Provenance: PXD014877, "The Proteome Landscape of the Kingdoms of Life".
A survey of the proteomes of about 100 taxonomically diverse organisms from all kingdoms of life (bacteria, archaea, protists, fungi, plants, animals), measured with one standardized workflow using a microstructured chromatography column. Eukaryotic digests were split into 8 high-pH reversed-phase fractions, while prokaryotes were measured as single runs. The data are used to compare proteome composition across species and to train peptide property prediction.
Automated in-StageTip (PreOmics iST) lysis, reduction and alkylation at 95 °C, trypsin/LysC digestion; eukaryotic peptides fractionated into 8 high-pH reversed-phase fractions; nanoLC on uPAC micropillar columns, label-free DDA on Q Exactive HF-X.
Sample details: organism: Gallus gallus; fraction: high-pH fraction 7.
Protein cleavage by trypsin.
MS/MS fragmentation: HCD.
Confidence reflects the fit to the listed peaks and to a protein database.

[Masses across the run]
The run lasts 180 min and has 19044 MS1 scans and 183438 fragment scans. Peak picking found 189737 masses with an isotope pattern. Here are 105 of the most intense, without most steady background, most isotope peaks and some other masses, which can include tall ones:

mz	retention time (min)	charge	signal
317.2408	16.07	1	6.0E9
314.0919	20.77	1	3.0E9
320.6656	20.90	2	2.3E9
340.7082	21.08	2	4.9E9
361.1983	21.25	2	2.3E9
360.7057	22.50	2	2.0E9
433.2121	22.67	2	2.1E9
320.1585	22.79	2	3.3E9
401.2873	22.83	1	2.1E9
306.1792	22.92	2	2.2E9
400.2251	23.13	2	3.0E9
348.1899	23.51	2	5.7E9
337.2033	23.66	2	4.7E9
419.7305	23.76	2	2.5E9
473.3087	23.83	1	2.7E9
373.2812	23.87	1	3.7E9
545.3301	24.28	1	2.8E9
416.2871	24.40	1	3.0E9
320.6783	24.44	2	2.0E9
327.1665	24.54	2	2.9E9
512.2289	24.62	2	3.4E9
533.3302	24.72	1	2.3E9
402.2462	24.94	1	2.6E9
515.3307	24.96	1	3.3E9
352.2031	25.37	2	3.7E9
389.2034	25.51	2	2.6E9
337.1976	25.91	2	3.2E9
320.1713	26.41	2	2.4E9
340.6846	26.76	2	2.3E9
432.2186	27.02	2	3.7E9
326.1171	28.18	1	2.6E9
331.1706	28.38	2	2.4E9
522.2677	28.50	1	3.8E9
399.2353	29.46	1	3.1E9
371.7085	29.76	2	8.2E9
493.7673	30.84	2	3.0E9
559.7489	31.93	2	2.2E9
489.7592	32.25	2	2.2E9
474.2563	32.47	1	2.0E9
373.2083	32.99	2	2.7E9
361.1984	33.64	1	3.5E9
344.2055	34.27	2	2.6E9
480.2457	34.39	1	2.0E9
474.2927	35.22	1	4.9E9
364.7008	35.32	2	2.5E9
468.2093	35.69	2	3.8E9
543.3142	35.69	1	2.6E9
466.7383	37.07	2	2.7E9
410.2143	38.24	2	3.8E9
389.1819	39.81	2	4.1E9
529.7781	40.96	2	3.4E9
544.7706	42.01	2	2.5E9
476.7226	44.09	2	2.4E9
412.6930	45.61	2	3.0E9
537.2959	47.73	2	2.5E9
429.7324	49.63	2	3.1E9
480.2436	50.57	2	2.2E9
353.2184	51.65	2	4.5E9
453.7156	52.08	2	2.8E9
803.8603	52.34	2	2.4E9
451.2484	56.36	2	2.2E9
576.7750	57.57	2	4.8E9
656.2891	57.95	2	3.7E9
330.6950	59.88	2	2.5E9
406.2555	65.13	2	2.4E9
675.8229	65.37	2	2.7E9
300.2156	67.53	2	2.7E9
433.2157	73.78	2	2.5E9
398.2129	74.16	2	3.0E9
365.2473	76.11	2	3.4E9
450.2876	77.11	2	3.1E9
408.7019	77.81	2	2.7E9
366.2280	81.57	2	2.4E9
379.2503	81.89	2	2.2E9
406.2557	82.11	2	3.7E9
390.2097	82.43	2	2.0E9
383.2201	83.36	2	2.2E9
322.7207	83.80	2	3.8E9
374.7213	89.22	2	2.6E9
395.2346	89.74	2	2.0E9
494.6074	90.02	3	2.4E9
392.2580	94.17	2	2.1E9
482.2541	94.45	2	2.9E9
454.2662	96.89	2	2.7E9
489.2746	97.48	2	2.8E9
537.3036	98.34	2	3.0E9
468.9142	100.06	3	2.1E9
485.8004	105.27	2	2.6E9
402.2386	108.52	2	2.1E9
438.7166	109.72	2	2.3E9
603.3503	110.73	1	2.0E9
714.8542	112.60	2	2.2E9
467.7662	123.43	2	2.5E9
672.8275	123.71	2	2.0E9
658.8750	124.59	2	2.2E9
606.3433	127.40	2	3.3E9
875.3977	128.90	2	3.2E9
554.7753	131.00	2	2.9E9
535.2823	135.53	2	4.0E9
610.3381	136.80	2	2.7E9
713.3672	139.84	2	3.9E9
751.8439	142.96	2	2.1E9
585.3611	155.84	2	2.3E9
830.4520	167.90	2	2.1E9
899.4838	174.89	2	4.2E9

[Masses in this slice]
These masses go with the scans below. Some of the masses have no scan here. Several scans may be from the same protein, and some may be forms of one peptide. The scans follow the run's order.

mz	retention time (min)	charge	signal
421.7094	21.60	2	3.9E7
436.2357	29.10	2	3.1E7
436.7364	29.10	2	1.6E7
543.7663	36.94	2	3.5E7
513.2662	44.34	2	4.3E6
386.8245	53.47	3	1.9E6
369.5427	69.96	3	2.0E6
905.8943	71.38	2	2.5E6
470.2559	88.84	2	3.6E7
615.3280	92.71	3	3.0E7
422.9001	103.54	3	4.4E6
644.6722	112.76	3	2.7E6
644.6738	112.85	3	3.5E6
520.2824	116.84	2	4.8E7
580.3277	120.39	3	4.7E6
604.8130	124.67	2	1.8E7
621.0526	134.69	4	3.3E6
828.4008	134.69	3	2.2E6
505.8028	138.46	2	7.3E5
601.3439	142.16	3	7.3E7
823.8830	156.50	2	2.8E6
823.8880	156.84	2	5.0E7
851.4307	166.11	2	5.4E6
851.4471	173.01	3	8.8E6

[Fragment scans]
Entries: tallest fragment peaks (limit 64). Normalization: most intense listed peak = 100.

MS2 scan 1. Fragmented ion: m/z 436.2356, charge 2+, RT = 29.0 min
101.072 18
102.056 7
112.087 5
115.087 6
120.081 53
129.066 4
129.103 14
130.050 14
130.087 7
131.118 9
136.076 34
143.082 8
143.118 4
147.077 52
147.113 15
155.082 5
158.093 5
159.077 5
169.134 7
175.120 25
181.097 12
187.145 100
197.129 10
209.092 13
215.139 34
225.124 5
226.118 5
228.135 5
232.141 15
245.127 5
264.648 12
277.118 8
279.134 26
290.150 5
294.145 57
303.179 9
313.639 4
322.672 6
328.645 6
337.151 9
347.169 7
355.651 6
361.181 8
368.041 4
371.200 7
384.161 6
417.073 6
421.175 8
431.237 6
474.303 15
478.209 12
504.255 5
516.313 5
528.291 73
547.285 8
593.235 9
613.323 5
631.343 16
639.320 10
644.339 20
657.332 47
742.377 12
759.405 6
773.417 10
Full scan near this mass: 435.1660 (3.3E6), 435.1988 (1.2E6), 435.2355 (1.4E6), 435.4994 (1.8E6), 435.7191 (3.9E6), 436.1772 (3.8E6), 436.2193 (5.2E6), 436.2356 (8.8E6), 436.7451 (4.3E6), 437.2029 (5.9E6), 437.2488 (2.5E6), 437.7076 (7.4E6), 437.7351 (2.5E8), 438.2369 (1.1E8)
Likeliest peptide: TIEPQAGR (95%)
What each peak is:
* 101.072 = imm. Q
* 102.056 = imm. E
* 112.087 = imm. R-NH3
* 158.093 = y1-NH3
* 175.120 = y1
* 187.145 = a2
* 197.129 = b2-H2O
* 215.139 = b2
* 232.141 = y2
* 264.648 = y5++
* 303.179 = y3
* 431.237 = y4
* 528.291 = y5
* 639.320 = y6-H2O
* 657.332 = y6

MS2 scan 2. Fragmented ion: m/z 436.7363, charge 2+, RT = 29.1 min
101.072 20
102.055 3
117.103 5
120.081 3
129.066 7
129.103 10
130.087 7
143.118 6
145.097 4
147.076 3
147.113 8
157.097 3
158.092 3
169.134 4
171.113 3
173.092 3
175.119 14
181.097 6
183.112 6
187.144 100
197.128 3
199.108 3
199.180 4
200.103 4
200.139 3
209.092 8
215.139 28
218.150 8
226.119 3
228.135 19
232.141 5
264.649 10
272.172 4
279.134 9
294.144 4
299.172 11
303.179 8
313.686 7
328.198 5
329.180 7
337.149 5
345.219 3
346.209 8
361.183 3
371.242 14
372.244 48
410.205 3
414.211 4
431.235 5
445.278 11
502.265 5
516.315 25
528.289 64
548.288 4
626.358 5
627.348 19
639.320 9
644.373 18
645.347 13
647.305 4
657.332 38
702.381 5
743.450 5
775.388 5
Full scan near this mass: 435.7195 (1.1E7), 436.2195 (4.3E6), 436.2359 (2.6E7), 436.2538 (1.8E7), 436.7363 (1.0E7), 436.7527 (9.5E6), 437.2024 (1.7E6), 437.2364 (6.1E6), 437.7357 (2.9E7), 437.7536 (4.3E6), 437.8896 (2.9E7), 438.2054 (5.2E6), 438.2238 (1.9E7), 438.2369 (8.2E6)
Likeliest peptide: TIEPQAGR selected as M+1 (99%)
What each peak is:
* 101.072 = imm. Q
* 102.055 = imm. E
* 129.066 = AG internal
* 158.092 = y1-NH3
* 175.119 = y1
* 187.144 = a2
* 197.128 = b2-H2O
* 200.103 = QA internal
* 215.139 = b2
* 226.119 = PQ internal
* 232.141 = y2
* 264.649 = y5++
* 303.179 = y3
* 414.211 = y4-NH3
* 431.235 = y4
* 528.289 = y5
* 639.320 = y6-H2O
* 657.332 = y6

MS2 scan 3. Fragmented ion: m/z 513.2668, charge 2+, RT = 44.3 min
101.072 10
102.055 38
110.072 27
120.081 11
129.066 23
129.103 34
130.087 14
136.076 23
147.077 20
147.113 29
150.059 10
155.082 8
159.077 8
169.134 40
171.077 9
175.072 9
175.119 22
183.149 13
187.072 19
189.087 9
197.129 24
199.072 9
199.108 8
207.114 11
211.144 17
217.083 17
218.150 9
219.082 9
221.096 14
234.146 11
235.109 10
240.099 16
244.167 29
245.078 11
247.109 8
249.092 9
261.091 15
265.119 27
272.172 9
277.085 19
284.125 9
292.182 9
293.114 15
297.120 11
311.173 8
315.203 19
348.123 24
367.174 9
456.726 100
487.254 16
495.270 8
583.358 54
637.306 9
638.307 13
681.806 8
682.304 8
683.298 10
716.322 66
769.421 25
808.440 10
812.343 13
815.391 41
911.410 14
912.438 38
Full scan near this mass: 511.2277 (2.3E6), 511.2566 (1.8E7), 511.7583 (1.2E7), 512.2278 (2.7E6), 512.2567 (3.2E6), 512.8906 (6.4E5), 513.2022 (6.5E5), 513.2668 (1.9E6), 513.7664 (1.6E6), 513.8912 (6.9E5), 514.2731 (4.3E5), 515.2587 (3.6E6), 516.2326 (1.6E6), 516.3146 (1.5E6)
Likeliest peptide: IPVNDGDAPK (99%)
What each peak is:
* 129.103 = y1-H2O
* 130.087 = y1-NH3
* 147.113 = y1
* 183.149 = a2
* 211.144 = b2
* 244.167 = y2
* 284.125 = DAP internal
* 311.173 = PVN internal
* 315.203 = y3
* 456.726 = y9++
* 487.254 = y5
* 716.322 = y7
* 815.391 = y8
* 912.438 = y9

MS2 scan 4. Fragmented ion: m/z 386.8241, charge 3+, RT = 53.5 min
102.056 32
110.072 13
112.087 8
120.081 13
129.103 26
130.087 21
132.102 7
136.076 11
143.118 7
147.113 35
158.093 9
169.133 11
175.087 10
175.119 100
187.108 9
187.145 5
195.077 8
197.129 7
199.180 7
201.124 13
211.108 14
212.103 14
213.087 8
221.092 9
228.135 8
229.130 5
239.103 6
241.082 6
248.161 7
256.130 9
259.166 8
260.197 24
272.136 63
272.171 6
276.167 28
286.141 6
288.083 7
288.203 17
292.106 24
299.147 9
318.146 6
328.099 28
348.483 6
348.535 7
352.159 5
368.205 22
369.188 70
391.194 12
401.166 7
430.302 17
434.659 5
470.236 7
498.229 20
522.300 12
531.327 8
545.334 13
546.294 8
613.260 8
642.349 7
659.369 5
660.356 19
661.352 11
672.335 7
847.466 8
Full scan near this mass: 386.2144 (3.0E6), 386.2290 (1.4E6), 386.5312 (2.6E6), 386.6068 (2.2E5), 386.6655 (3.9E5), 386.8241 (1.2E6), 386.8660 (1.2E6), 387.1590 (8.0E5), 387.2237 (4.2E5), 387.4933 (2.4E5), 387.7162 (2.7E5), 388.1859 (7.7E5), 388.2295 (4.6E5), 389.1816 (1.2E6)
Likeliest peptide: unassigned

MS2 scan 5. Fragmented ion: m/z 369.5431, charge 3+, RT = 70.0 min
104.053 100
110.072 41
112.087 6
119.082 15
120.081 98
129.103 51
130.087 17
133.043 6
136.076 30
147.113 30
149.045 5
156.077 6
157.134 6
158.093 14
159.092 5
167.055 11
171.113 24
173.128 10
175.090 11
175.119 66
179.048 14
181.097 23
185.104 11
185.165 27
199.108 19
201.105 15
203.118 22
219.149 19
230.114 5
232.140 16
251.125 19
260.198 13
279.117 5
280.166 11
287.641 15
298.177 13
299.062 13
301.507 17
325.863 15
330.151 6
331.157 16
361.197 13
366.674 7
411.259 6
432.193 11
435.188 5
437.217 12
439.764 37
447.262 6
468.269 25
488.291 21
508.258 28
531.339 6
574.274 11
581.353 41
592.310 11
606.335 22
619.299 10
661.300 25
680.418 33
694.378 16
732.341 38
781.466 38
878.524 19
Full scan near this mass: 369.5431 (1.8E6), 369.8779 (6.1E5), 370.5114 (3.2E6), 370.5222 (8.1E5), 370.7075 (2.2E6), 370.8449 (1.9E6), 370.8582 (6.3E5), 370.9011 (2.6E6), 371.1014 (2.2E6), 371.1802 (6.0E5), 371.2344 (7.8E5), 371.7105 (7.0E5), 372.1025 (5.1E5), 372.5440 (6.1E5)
Likeliest peptide: MPPTVLVHGR (99%)
What each peak is:
* 104.053 = imm. M
* 110.072 = imm. H
* 112.087 = imm. R-NH3
* 158.093 = y1-NH3
* 175.119 = y1
* 185.104 = y3++
* 201.105 = a2
* 232.140 = y2
* 280.166 = PTV-H2O internal
* 298.177 = PTV internal
* 325.863 = y9+++
* 411.259 = PTVL internal
* 439.764 = y8++
* 468.269 = y4
* 488.291 = y9++
* 508.258 = b5-H2O
* 581.353 = y5
* 680.418 = y6
* 781.466 = y7
* 878.524 = y8

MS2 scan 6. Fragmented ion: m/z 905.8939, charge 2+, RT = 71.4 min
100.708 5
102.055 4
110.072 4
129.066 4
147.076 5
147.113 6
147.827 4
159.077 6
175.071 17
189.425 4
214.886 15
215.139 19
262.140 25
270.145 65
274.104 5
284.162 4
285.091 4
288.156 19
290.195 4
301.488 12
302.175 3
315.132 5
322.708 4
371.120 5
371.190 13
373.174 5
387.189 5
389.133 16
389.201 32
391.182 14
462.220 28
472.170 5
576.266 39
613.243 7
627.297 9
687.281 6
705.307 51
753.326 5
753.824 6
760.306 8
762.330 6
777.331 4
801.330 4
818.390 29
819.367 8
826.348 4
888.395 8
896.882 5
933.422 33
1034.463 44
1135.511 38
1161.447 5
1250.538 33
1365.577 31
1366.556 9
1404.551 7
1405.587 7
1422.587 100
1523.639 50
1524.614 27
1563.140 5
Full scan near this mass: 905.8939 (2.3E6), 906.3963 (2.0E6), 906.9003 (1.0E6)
Likeliest peptide: SSLTGDDTTDIENAEDK (99%)
What each peak is:
* 102.055 = imm. E
* 147.076 = a2
* 147.113 = y1
* 159.077 = TG internal
* 175.071 = b2
* 215.139 = LT internal
* 262.140 = y2
* 270.145 = b3-H2O
* 274.104 = TGD internal
* 288.156 = b3
* 315.132 = ENA internal
* 371.190 = b4-H2O
* 373.174 = y3-H2O
* 387.189 = LTGD internal
* 389.133 = TGDD internal
* 389.201 = b4
* 391.182 = y3
* 462.220 = y4
* 576.266 = y5
* 705.307 = y6
* 762.330 = y14++
* 777.331 = b8
* 818.390 = y7
* 896.882 = p-H2O++
* 933.422 = y8
* 1034.463 = y9
* 1135.511 = y10
* 1250.538 = y11
* 1365.577 = y12
* 1422.587 = y13
* 1523.639 = y14

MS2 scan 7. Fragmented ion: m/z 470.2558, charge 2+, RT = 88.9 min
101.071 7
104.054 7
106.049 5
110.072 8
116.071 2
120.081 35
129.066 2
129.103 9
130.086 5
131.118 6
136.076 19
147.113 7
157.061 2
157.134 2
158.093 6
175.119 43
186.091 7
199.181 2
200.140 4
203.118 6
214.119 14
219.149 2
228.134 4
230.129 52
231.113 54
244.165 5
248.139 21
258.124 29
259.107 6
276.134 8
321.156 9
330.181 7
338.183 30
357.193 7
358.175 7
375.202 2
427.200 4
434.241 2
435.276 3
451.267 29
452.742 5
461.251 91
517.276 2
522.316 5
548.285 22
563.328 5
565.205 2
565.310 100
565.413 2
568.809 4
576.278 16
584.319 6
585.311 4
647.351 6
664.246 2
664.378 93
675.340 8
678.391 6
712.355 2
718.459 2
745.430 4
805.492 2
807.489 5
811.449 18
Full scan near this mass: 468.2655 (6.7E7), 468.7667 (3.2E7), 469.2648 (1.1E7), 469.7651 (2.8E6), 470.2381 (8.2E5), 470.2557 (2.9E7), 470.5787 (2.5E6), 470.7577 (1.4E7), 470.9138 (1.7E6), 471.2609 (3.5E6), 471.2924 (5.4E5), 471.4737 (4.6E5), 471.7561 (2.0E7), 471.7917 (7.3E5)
Likeliest peptide: QFVNLYR (90%) / QFVNIYR (5%)
The sequence fits with Ile and with Leu.
What each peak is for the first candidate:
* 101.071 = a1
* 120.081 = imm. F
* 136.076 = imm. Y
* 158.093 = y1-NH3
* 175.119 = y1
* 200.140 = NL-CO internal
* 214.119 = VN internal
* 228.134 = NL internal
* 248.139 = a2
* 258.124 = b2-H2O
* 259.107 = b2-NH3
* 276.134 = b2
* 321.156 = y2-NH3
* 338.183 = y2
* 357.193 = b3-H2O
* 358.175 = b3-NH3
* 375.202 = b3
* 434.241 = y3-NH3
* 451.267 = y3
* 461.251 = p-H2O++
* 548.285 = y4-NH3
* 565.310 = y4
* 584.319 = b5-H2O
* 647.351 = y5-NH3
* 664.378 = y5
* 811.449 = y6

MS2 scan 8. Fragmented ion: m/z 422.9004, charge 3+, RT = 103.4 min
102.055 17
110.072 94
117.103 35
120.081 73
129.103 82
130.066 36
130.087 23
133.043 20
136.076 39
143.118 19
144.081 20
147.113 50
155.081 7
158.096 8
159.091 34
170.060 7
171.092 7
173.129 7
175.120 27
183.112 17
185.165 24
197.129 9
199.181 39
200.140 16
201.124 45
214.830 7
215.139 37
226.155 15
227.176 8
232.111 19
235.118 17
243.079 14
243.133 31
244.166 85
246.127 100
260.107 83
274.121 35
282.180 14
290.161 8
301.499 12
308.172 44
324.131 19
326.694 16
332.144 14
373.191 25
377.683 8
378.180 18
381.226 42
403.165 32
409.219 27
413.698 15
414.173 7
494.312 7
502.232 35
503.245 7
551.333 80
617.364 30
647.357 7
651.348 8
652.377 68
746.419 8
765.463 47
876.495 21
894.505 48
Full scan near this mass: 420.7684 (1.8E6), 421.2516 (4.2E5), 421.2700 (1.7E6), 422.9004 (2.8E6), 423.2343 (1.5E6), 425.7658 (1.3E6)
Likeliest peptide: VC(cam)IELTGLHPK (99%)
What each peak is:
* 102.055 = imm. E
* 110.072 = imm. H
* 129.103 = y1-H2O
* 130.087 = y1-NH3
* 133.043 = imm. C(cam)
* 147.113 = y1
* 226.155 = y2-H2O
* 232.111 = a2
* 244.166 = y2
* 260.107 = b2
* 308.172 = GLH internal
* 326.694 = y6++
* 373.191 = b3
* 381.226 = y3
* 403.165 = C(cam)IE internal
* 409.219 = TGLH internal
* 494.312 = y4
* 502.232 = b4
* 551.333 = y5
* 652.377 = y6
* 765.463 = y7
* 876.495 = y8-H2O
* 894.505 = y8

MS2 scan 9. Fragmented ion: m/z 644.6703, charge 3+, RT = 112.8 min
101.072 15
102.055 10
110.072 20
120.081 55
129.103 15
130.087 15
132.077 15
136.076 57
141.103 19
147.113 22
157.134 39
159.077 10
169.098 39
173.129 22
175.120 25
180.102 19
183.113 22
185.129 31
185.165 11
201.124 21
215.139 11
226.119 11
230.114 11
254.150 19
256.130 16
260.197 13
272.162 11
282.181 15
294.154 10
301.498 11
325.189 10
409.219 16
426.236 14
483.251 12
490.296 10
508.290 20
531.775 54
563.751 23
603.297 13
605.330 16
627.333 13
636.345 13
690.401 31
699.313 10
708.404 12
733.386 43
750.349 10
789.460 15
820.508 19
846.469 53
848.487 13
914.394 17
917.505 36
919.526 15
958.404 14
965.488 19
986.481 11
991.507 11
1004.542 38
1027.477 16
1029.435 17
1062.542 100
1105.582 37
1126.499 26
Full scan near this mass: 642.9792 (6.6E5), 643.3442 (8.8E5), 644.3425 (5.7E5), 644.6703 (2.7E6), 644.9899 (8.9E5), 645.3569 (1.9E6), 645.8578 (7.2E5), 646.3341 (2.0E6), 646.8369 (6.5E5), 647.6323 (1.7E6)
Likeliest peptide: ISAASASPAIPPLVHC(cam)PDK selected as M+1 (80%) / another sequence or form (20%)
What each peak is:
* 110.072 = imm. H
* 129.103 = y1-H2O
* 130.087 = y1-NH3
* 147.113 = y1
* 173.129 = a2
* 180.102 = y3++
* 183.113 = b2-H2O
* 201.124 = b2
* 230.114 = SAA internal
* 254.150 = b3-H2O
* 256.130 = ASP internal
* 272.162 = b3
* 282.181 = PAI internal
* 325.189 = b4-H2O
* 483.251 = y8++
* 531.775 = y9++
* 965.488 = y8
* 1062.542 = y9

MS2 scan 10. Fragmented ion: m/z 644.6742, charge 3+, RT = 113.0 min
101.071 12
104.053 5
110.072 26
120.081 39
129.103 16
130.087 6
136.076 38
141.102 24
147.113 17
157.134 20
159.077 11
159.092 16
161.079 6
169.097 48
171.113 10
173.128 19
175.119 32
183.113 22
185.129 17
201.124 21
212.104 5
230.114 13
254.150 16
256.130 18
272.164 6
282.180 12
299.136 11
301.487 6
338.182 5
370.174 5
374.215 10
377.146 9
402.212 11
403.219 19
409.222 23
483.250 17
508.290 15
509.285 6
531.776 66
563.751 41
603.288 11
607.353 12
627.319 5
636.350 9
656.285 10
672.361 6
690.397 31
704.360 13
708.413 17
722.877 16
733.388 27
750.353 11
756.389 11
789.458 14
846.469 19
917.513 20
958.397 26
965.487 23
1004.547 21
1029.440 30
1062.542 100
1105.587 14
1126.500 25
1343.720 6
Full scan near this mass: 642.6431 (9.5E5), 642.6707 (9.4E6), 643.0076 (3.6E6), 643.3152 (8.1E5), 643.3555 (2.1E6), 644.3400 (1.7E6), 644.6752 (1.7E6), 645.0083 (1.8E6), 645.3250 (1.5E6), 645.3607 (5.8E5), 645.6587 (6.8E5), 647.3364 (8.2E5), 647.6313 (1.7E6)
Likeliest peptide: ISAASASPAIPPLVHC(cam)PDK selected as M+1 (90%)
What each peak is:
* 110.072 = imm. H
* 129.103 = y1-H2O
* 130.087 = y1-NH3
* 147.113 = y1
* 173.128 = a2
* 183.113 = b2-H2O
* 201.124 = b2
* 212.104 = SAA-H2O internal
* 230.114 = SAA internal
* 254.150 = b3-H2O
* 256.130 = ASP internal
* 272.164 = b3
* 282.180 = PAI internal
* 483.250 = y8++
* 531.776 = y9++
* 656.285 = y5
* 672.361 = y12++
* 704.360 = PPLVHC(cam) internal
* 756.389 = b9
* 965.487 = y8
* 1062.542 = y9
* 1343.720 = y12

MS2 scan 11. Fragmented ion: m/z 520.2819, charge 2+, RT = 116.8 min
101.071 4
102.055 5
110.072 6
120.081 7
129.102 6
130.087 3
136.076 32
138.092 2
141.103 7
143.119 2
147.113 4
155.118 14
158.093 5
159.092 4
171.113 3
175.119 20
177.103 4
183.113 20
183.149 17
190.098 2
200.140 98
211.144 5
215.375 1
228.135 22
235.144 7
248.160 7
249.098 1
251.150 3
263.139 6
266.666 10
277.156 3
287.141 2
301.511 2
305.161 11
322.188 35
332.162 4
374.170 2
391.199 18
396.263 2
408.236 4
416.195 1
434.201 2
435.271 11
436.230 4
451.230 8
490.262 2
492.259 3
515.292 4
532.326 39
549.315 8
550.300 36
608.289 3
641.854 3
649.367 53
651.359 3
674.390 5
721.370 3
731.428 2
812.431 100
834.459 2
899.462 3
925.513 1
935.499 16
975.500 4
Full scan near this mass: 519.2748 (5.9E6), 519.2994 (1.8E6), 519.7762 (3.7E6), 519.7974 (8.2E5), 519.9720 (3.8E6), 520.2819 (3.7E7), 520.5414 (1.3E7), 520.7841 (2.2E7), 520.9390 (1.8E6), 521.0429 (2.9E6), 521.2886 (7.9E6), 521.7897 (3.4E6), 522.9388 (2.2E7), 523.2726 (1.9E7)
Likeliest peptide: NLYVVEFR (99%)
What each peak is:
* 102.055 = imm. E
* 120.081 = imm. F
* 136.076 = imm. Y
* 158.093 = y1-NH3
* 175.119 = y1
* 200.140 = a2
* 228.135 = b2
* 235.144 = YV-CO internal
* 263.139 = YV internal
* 277.156 = LY internal
* 305.161 = y2-NH3
* 322.188 = y2
* 374.170 = b3-NH3
* 391.199 = b3
* 434.201 = y3-NH3
* 451.230 = y3
* 490.262 = b4
* 550.300 = y4
* 649.367 = y5
* 812.431 = y6
* 925.513 = y7

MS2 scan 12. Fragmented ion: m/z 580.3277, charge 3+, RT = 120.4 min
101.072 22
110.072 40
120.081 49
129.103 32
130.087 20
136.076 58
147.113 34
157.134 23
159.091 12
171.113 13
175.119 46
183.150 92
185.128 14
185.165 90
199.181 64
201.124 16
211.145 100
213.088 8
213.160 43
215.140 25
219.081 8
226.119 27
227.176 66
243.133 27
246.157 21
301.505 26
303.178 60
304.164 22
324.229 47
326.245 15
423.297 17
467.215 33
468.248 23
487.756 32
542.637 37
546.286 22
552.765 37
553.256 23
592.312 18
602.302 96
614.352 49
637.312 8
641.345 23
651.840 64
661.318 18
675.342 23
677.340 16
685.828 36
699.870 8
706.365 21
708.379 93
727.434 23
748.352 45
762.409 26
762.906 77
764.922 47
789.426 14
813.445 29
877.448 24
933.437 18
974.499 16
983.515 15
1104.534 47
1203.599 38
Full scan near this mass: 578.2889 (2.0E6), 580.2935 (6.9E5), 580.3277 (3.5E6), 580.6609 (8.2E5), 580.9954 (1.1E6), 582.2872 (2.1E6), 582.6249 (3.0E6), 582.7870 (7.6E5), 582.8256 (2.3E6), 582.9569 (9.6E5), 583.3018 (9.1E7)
Likeliest peptide: IPLLVVGNK(cam)SDLEER (70%) / another sequence or form (30%)
What each peak is:
* 175.119 = y1
* 183.150 = a2
* 211.145 = b2
* 304.164 = y2
* 324.229 = b3
* 326.245 = LLV internal
* 423.297 = PLLV internal
* 542.637 = y14+++
* 546.286 = y4
* 552.765 = y9++
* 602.302 = y10++
* 651.840 = y11++
* 661.318 = y5
* 699.870 = y12-NH3++
* 708.379 = y12++
* 748.352 = y6
* 764.922 = y13++
* 813.445 = y14++
* 1104.534 = y9
* 1203.599 = y10

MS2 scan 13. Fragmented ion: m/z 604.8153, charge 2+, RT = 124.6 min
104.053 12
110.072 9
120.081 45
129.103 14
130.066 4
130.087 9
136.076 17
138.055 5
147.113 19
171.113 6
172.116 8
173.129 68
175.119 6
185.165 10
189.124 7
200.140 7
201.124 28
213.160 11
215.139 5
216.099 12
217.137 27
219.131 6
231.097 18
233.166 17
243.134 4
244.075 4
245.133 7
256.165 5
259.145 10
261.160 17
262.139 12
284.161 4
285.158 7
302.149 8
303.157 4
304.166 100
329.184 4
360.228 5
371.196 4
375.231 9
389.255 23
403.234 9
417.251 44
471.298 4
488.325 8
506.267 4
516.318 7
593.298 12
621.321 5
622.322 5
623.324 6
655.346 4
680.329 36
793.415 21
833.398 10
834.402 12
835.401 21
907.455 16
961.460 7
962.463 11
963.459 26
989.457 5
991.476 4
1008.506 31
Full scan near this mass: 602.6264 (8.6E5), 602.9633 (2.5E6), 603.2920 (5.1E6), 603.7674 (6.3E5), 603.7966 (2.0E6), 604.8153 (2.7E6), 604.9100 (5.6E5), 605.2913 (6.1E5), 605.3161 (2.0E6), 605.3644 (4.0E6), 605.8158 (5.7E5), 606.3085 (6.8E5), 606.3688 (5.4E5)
Likeliest peptide: SLTNLSSMLDK (99%)
What each peak is:
* 104.053 = imm. M
* 129.103 = y1-H2O
* 130.087 = y1-NH3
* 147.113 = y1
* 173.129 = a2
* 201.124 = b2
* 262.139 = y2
* 284.161 = b3-H2O
* 329.184 = LTN internal
* 506.267 = y4
* 593.298 = y5
* 680.329 = y6
* 793.415 = y7
* 834.402 = b8
* 907.455 = y8
* 991.476 = y9-NH3
* 1008.506 = y9

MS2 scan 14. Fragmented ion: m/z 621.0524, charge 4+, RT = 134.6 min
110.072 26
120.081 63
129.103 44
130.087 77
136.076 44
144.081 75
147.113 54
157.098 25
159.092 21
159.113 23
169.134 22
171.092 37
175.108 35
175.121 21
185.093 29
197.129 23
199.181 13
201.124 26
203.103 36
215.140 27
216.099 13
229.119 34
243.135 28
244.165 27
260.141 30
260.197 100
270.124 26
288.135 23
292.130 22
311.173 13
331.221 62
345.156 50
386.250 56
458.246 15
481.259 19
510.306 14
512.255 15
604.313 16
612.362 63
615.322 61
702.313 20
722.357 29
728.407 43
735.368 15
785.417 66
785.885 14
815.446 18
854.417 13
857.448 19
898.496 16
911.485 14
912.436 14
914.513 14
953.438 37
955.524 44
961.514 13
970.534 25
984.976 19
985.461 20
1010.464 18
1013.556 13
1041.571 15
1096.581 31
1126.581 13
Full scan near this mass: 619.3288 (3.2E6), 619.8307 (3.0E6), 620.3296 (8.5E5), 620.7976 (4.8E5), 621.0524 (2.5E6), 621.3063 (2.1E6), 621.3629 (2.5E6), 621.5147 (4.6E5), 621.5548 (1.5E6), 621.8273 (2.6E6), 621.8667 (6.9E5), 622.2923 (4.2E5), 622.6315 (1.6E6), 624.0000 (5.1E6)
Likeliest peptide: TTNPVFNHTMVYDGFRPEDLK (90%)
What each peak is:
* 110.072 = imm. H
* 120.081 = imm. F
* 129.103 = y1-H2O
* 130.087 = y1-NH3
* 136.076 = imm. Y
* 147.113 = y1
* 175.108 = a2
* 185.093 = b2-H2O
* 203.103 = b2
* 260.197 = y2
* 311.173 = NPV internal
* 481.259 = y8++
* 722.357 = y18+++
* 735.368 = y12++
* 785.885 = y13++
* 854.417 = y14++
* 961.514 = y8
* 984.976 = y16++

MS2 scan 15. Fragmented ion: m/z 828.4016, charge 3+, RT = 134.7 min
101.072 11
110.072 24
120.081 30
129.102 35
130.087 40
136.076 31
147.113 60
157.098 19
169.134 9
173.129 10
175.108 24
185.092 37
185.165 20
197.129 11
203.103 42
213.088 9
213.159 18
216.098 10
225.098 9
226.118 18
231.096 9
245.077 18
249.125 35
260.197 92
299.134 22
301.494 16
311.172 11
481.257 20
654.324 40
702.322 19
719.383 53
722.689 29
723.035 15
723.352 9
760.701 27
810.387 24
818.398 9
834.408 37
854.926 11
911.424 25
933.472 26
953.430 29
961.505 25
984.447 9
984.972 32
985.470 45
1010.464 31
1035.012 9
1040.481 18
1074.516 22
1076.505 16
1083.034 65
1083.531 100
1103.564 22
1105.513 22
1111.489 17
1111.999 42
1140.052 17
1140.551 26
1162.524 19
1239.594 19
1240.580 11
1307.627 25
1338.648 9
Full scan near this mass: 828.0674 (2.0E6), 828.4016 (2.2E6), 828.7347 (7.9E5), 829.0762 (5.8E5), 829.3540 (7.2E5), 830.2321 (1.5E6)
Likeliest peptide: TTNPVFNHTMVYDGFRPEDLK selected as M+2 (90%)
What each peak is:
* 110.072 = imm. H
* 120.081 = imm. F
* 129.102 = y1-H2O
* 130.087 = y1-NH3
* 136.076 = imm. Y
* 147.113 = y1
* 175.108 = a2
* 185.092 = b2-H2O
* 203.103 = b2
* 260.197 = y2
* 299.134 = b3-H2O
* 311.172 = NPV internal
* 481.257 = y8++
* 911.424 = b8
* 961.505 = y8
* 984.972 = y16++
* 985.470 = y16++ isotope
* 1074.516 = y18-NH3++
* 1083.034 = y18++
* 1083.531 = y18++ isotope
* 1111.489 = b19++
* 1111.999 = b19++ isotope
* 1140.052 = y19++
* 1140.551 = y19++ isotope
* 1239.594 = y10
* 1338.648 = y11

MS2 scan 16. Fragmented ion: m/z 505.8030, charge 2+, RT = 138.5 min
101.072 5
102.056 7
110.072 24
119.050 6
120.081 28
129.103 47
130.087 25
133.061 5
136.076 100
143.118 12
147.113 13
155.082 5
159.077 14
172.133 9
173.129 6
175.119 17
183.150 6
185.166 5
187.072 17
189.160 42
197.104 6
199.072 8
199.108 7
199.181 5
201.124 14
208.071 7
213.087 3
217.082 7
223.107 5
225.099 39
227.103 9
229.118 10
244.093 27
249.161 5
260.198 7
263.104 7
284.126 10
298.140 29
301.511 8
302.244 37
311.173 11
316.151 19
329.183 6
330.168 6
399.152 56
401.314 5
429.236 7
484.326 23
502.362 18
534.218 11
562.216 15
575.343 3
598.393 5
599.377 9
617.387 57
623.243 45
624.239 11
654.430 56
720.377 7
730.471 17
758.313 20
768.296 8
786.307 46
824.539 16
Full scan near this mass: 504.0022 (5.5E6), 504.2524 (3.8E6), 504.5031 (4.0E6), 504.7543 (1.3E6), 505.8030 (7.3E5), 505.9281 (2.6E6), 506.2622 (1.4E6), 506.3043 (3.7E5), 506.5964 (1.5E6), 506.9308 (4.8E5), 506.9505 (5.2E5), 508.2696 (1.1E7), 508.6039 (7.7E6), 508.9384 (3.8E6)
Likeliest peptide: DAGIGLPVLR (99%)
What each peak is:
* 159.077 = a2
* 175.119 = y1
* 187.072 = b2
* 244.093 = b3
* 484.326 = y4
* 654.430 = y6
* 824.539 = y8

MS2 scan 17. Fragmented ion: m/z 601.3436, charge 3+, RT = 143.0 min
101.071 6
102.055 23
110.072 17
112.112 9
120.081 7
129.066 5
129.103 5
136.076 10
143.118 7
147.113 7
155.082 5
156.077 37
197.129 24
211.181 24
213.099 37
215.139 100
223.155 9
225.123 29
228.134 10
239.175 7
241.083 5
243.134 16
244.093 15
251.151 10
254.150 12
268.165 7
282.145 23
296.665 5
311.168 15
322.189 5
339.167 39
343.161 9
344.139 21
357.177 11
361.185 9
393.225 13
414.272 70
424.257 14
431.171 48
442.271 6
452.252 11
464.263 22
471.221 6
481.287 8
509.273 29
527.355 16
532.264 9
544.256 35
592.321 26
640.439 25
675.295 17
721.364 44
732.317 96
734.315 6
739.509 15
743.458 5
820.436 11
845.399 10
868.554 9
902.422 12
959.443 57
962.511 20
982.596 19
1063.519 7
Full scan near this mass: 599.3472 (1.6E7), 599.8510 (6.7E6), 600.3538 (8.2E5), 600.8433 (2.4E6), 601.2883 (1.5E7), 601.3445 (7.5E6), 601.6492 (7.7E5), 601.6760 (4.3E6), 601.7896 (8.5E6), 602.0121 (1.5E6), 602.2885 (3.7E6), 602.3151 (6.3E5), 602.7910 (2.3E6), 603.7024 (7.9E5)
Likeliest peptide: unassigned

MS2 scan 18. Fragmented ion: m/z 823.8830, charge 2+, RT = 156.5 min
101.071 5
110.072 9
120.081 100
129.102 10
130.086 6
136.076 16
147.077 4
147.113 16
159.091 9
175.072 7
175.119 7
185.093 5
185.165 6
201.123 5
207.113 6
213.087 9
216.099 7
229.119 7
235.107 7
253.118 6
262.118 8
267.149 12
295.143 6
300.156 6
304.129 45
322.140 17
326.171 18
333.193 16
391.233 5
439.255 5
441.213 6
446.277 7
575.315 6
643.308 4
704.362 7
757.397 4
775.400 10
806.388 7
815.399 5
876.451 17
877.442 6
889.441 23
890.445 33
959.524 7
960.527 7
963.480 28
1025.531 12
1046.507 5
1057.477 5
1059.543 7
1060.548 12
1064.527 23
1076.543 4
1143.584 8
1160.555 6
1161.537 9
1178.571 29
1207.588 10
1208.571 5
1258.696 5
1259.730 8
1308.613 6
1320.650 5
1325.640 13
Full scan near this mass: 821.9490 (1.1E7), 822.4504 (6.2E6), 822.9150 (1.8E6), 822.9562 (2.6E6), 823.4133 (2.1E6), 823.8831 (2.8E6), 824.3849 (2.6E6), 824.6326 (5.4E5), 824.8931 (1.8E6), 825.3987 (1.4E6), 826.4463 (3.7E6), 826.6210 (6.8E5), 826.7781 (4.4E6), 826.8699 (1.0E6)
Likeliest peptide: SSFFNTSTAEELWK (90%)
What each peak is:
* 120.081 = imm. F
* 129.102 = y1-H2O
* 130.086 = y1-NH3
* 147.077 = a2
* 147.113 = y1
* 159.091 = imm. W
* 175.072 = b2
* 207.113 = SF-CO internal
* 216.099 = NT internal
* 235.107 = SF internal
* 262.118 = FN internal
* 267.149 = FF-CO internal
* 295.143 = FF internal
* 304.129 = b3-H2O
* 322.140 = b3
* 333.193 = y2
* 446.277 = y3
* 575.315 = y4
* 704.362 = y5
* 757.397 = y6-H2O
* 775.400 = y6
* 876.451 = y7
* 963.480 = y8
* 1064.527 = y9
* 1160.555 = y10-H2O
* 1161.537 = y10-NH3
* 1178.571 = y10
* 1308.613 = y11-NH3
* 1325.640 = y11

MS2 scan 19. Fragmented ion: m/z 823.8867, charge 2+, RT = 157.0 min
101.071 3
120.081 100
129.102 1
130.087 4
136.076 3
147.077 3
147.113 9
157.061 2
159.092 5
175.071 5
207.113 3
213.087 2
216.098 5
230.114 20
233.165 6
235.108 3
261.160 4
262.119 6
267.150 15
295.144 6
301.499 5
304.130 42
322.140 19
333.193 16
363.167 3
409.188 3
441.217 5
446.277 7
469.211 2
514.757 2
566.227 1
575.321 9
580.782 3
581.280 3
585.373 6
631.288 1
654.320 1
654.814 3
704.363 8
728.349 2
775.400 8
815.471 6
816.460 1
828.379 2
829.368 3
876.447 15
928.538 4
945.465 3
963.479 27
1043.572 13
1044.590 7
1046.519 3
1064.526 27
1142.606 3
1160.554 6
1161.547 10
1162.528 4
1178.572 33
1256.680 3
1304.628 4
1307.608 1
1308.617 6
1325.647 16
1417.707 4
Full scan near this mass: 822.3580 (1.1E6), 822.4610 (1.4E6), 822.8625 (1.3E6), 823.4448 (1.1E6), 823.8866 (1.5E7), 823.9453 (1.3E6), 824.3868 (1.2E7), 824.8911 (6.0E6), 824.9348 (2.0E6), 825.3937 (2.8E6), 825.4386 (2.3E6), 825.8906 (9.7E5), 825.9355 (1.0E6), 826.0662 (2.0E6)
The same precursor as scan 18. Shared peaks include that scan's y4, y5, y6, y7, y8, y9, y10 and y11.
Likeliest peptide: SSFFNTSTAEELWK (99%)
What each peak is:
* 120.081 = imm. F
* 129.102 = y1-H2O
* 130.087 = y1-NH3
* 147.077 = a2
* 147.113 = y1
* 157.061 = b2-H2O
* 159.092 = imm. W
* 175.071 = b2
* 207.113 = SF-CO internal
* 216.098 = NT internal
* 235.108 = SF internal
* 262.119 = FN internal
* 267.150 = FF-CO internal
* 295.144 = FF internal
* 304.130 = b3-H2O
* 322.140 = b3
* 333.193 = y2
* 363.167 = FNT internal
* 409.188 = FFN internal
* 441.217 = a4
* 446.277 = y3
* 469.211 = b4
* 566.227 = b5-NH3
* 575.321 = y4
* 580.782 = y10-H2O++
* 581.280 = y10-NH3++
* 654.320 = y11-H2O++
* 654.814 = y11-NH3++
* 704.363 = y5
* 728.349 = y12-NH3++
* 775.400 = y6
* 876.447 = y7
* 945.465 = y8-H2O
* 963.479 = y8
* 1046.519 = y9-H2O
* 1064.526 = y9
* 1160.554 = y10-H2O
* 1161.547 = y10-NH3
* 1178.572 = y10
* 1308.617 = y11-NH3
* 1325.647 = y11

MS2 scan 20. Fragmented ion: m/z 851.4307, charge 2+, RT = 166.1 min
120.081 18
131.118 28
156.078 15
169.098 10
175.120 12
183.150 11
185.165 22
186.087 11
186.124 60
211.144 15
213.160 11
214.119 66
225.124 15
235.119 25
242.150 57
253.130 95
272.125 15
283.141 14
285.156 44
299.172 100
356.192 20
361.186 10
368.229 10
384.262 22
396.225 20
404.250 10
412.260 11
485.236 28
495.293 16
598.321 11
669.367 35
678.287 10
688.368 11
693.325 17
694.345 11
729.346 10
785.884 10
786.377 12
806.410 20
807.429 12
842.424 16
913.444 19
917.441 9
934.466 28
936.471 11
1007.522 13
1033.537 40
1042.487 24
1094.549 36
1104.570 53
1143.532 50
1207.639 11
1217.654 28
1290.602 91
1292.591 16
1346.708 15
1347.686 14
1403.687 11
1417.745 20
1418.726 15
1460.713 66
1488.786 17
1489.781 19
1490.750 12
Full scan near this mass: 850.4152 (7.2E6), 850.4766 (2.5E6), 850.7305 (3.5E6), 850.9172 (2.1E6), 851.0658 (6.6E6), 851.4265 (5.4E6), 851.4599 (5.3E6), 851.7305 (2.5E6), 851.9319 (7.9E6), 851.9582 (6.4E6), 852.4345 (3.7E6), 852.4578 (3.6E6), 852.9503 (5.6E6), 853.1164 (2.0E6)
Likeliest peptide: IQGIFTEEDFALYR (99%)
What each peak is:
* 120.081 = imm. F
* 175.120 = y1
* 225.124 = b2-NH3
* 242.150 = b2
* 299.172 = b3
* 384.262 = a4
* 412.260 = b4
* 669.367 = y5
* 785.884 = y13-H2O++
* 786.377 = y13-NH3++
* 842.424 = p-H2O++
* 913.444 = y7
* 1042.487 = y8
* 1143.532 = y9
* 1290.602 = y10
* 1403.687 = y11
* 1460.713 = y12
Probable second peptide in the scan: NVAAEIAVQLC(cam)ESVAK, charge 2, m/z 851.45; its peaks: b2 214.119, b3 285.156, b4 356.192, y4 404.250, b5 485.236, b6 598.321, y6 693.325, y7 806.410, y8 934.466, y9 1033.537, y10 1104.570, y11 1217.654, y12 1346.708, y13 1417.745

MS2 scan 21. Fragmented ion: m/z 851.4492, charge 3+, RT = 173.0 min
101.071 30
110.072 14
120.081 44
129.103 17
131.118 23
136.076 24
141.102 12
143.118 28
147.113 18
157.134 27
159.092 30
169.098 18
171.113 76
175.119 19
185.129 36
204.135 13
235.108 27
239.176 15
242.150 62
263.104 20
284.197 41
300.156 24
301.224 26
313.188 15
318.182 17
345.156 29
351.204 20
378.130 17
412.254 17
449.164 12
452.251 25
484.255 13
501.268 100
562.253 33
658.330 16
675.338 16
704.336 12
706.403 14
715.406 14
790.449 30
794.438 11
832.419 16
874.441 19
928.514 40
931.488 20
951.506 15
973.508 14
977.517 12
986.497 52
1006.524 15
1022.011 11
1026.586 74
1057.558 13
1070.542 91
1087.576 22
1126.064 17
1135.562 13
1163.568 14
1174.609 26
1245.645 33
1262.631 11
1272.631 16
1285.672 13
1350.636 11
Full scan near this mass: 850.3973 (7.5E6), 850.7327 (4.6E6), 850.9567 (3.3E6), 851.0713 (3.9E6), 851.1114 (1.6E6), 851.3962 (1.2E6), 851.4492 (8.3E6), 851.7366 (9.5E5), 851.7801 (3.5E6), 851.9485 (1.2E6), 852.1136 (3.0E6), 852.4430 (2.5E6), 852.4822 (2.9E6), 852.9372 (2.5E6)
Likeliest peptide: VALQPAPAFLEAAHETDGPALTFGK selected as M+1 (99%)
What each peak is:
* 101.071 = imm. Q
* 110.072 = imm. H
* 120.081 = imm. F
* 129.103 = y1-H2O
* 143.118 = a2
* 147.113 = y1
* 171.113 = b2
* 204.135 = y2
* 284.197 = b3
* 313.188 = ALQ internal
* 351.204 = y3
* 412.254 = b4
* 452.251 = y4
* 484.255 = PAPAF internal
* 790.449 = y8
* 986.497 = y19++
* 1006.524 = y10
* 1022.011 = y20++
* 1070.542 = y21++
* 1126.064 = y22-NH3++
* 1135.562 = y11
* 1174.609 = b23++
* 1272.631 = y12

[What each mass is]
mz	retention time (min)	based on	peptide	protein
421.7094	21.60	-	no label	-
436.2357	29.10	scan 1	TIEPQAGR	2-oxoglutarate and iron dependent oxygenase domain containing 3 (A0A8V1AGA3)
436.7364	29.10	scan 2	TIEPQAGR selected as M+1	2-oxoglutarate and iron dependent oxygenase domain containing 3 (A0A8V1AGA3)
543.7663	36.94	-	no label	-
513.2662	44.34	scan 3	IPVNDGDAPK	BCOR
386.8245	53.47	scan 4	no label	-
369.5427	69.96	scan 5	MPPTVLVHGR	BCOR
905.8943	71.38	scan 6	SSLTGDDTTDIENAEDK	BCOR
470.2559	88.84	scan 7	QFVNLYR	2-oxoglutarate and iron dependent oxygenase domain containing 3 (A0A8V1AGA3)
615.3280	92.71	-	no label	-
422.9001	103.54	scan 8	VC(cam)IELTGLHPK	BCOR
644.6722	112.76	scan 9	ISAASASPAIPPLVHC(cam)PDK selected as M+1 (uncertain)	BCOR, if the peptide is right
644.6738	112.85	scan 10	ISAASASPAIPPLVHC(cam)PDK selected as M+1	BCOR
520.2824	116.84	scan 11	NLYVVEFR	MRPS5
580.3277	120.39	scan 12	IPLLVVGNK(cam)SDLEER (uncertain)	RALB, if the peptide is right
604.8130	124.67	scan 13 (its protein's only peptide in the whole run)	SLTNLSSMLDK	ZFP36L2 (rests on one peptide)
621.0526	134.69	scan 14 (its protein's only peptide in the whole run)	TTNPVFNHTMVYDGFRPEDLK	SYTL2 (rests on one peptide)
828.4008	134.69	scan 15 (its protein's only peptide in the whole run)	TTNPVFNHTMVYDGFRPEDLK selected as M+2	SYTL2 (rests on one peptide)
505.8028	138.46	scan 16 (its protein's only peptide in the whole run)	DAGIGLPVLR	SLF2 (rests on one peptide)
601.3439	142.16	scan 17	no label	-
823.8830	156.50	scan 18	SSFFNTSTAEELWK	MRPS5
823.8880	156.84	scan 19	SSFFNTSTAEELWK	MRPS5
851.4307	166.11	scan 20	IQGIFTEEDFALYR	2-oxoglutarate and iron dependent oxygenase domain containing 3 (A0A8V1AGA3)
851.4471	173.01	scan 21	VALQPAPAFLEAAHETDGPALTFGK selected as M+1	BCOR

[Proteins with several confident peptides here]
- Scans 1, 2, 7 and 20: 3 peptides of 2-oxoglutarate and iron dependent oxygenase domain containing 3 (A0A8V1AGA3). These scans cover residues 317-323, 329-342 and 429-436 of its 479 residues.
- Scans 3, 5, 6, 8, 10 and 21: 6 peptides of BCL6 corepressor (BCOR, A0A8V0XGB3). These scans cover residues 31-40, 268-286, 463-472, 886-910, 1195-1205 and 1378-1394 of its 1759 residues. Scan 9 may belong here too.
- Scans 11, 18 and 19: 2 peptides of Small ribosomal subunit protein uS5m (MRPS5, A0A8V0YYB2). These scans cover residues 64-77 and 373-380 of its 436 residues.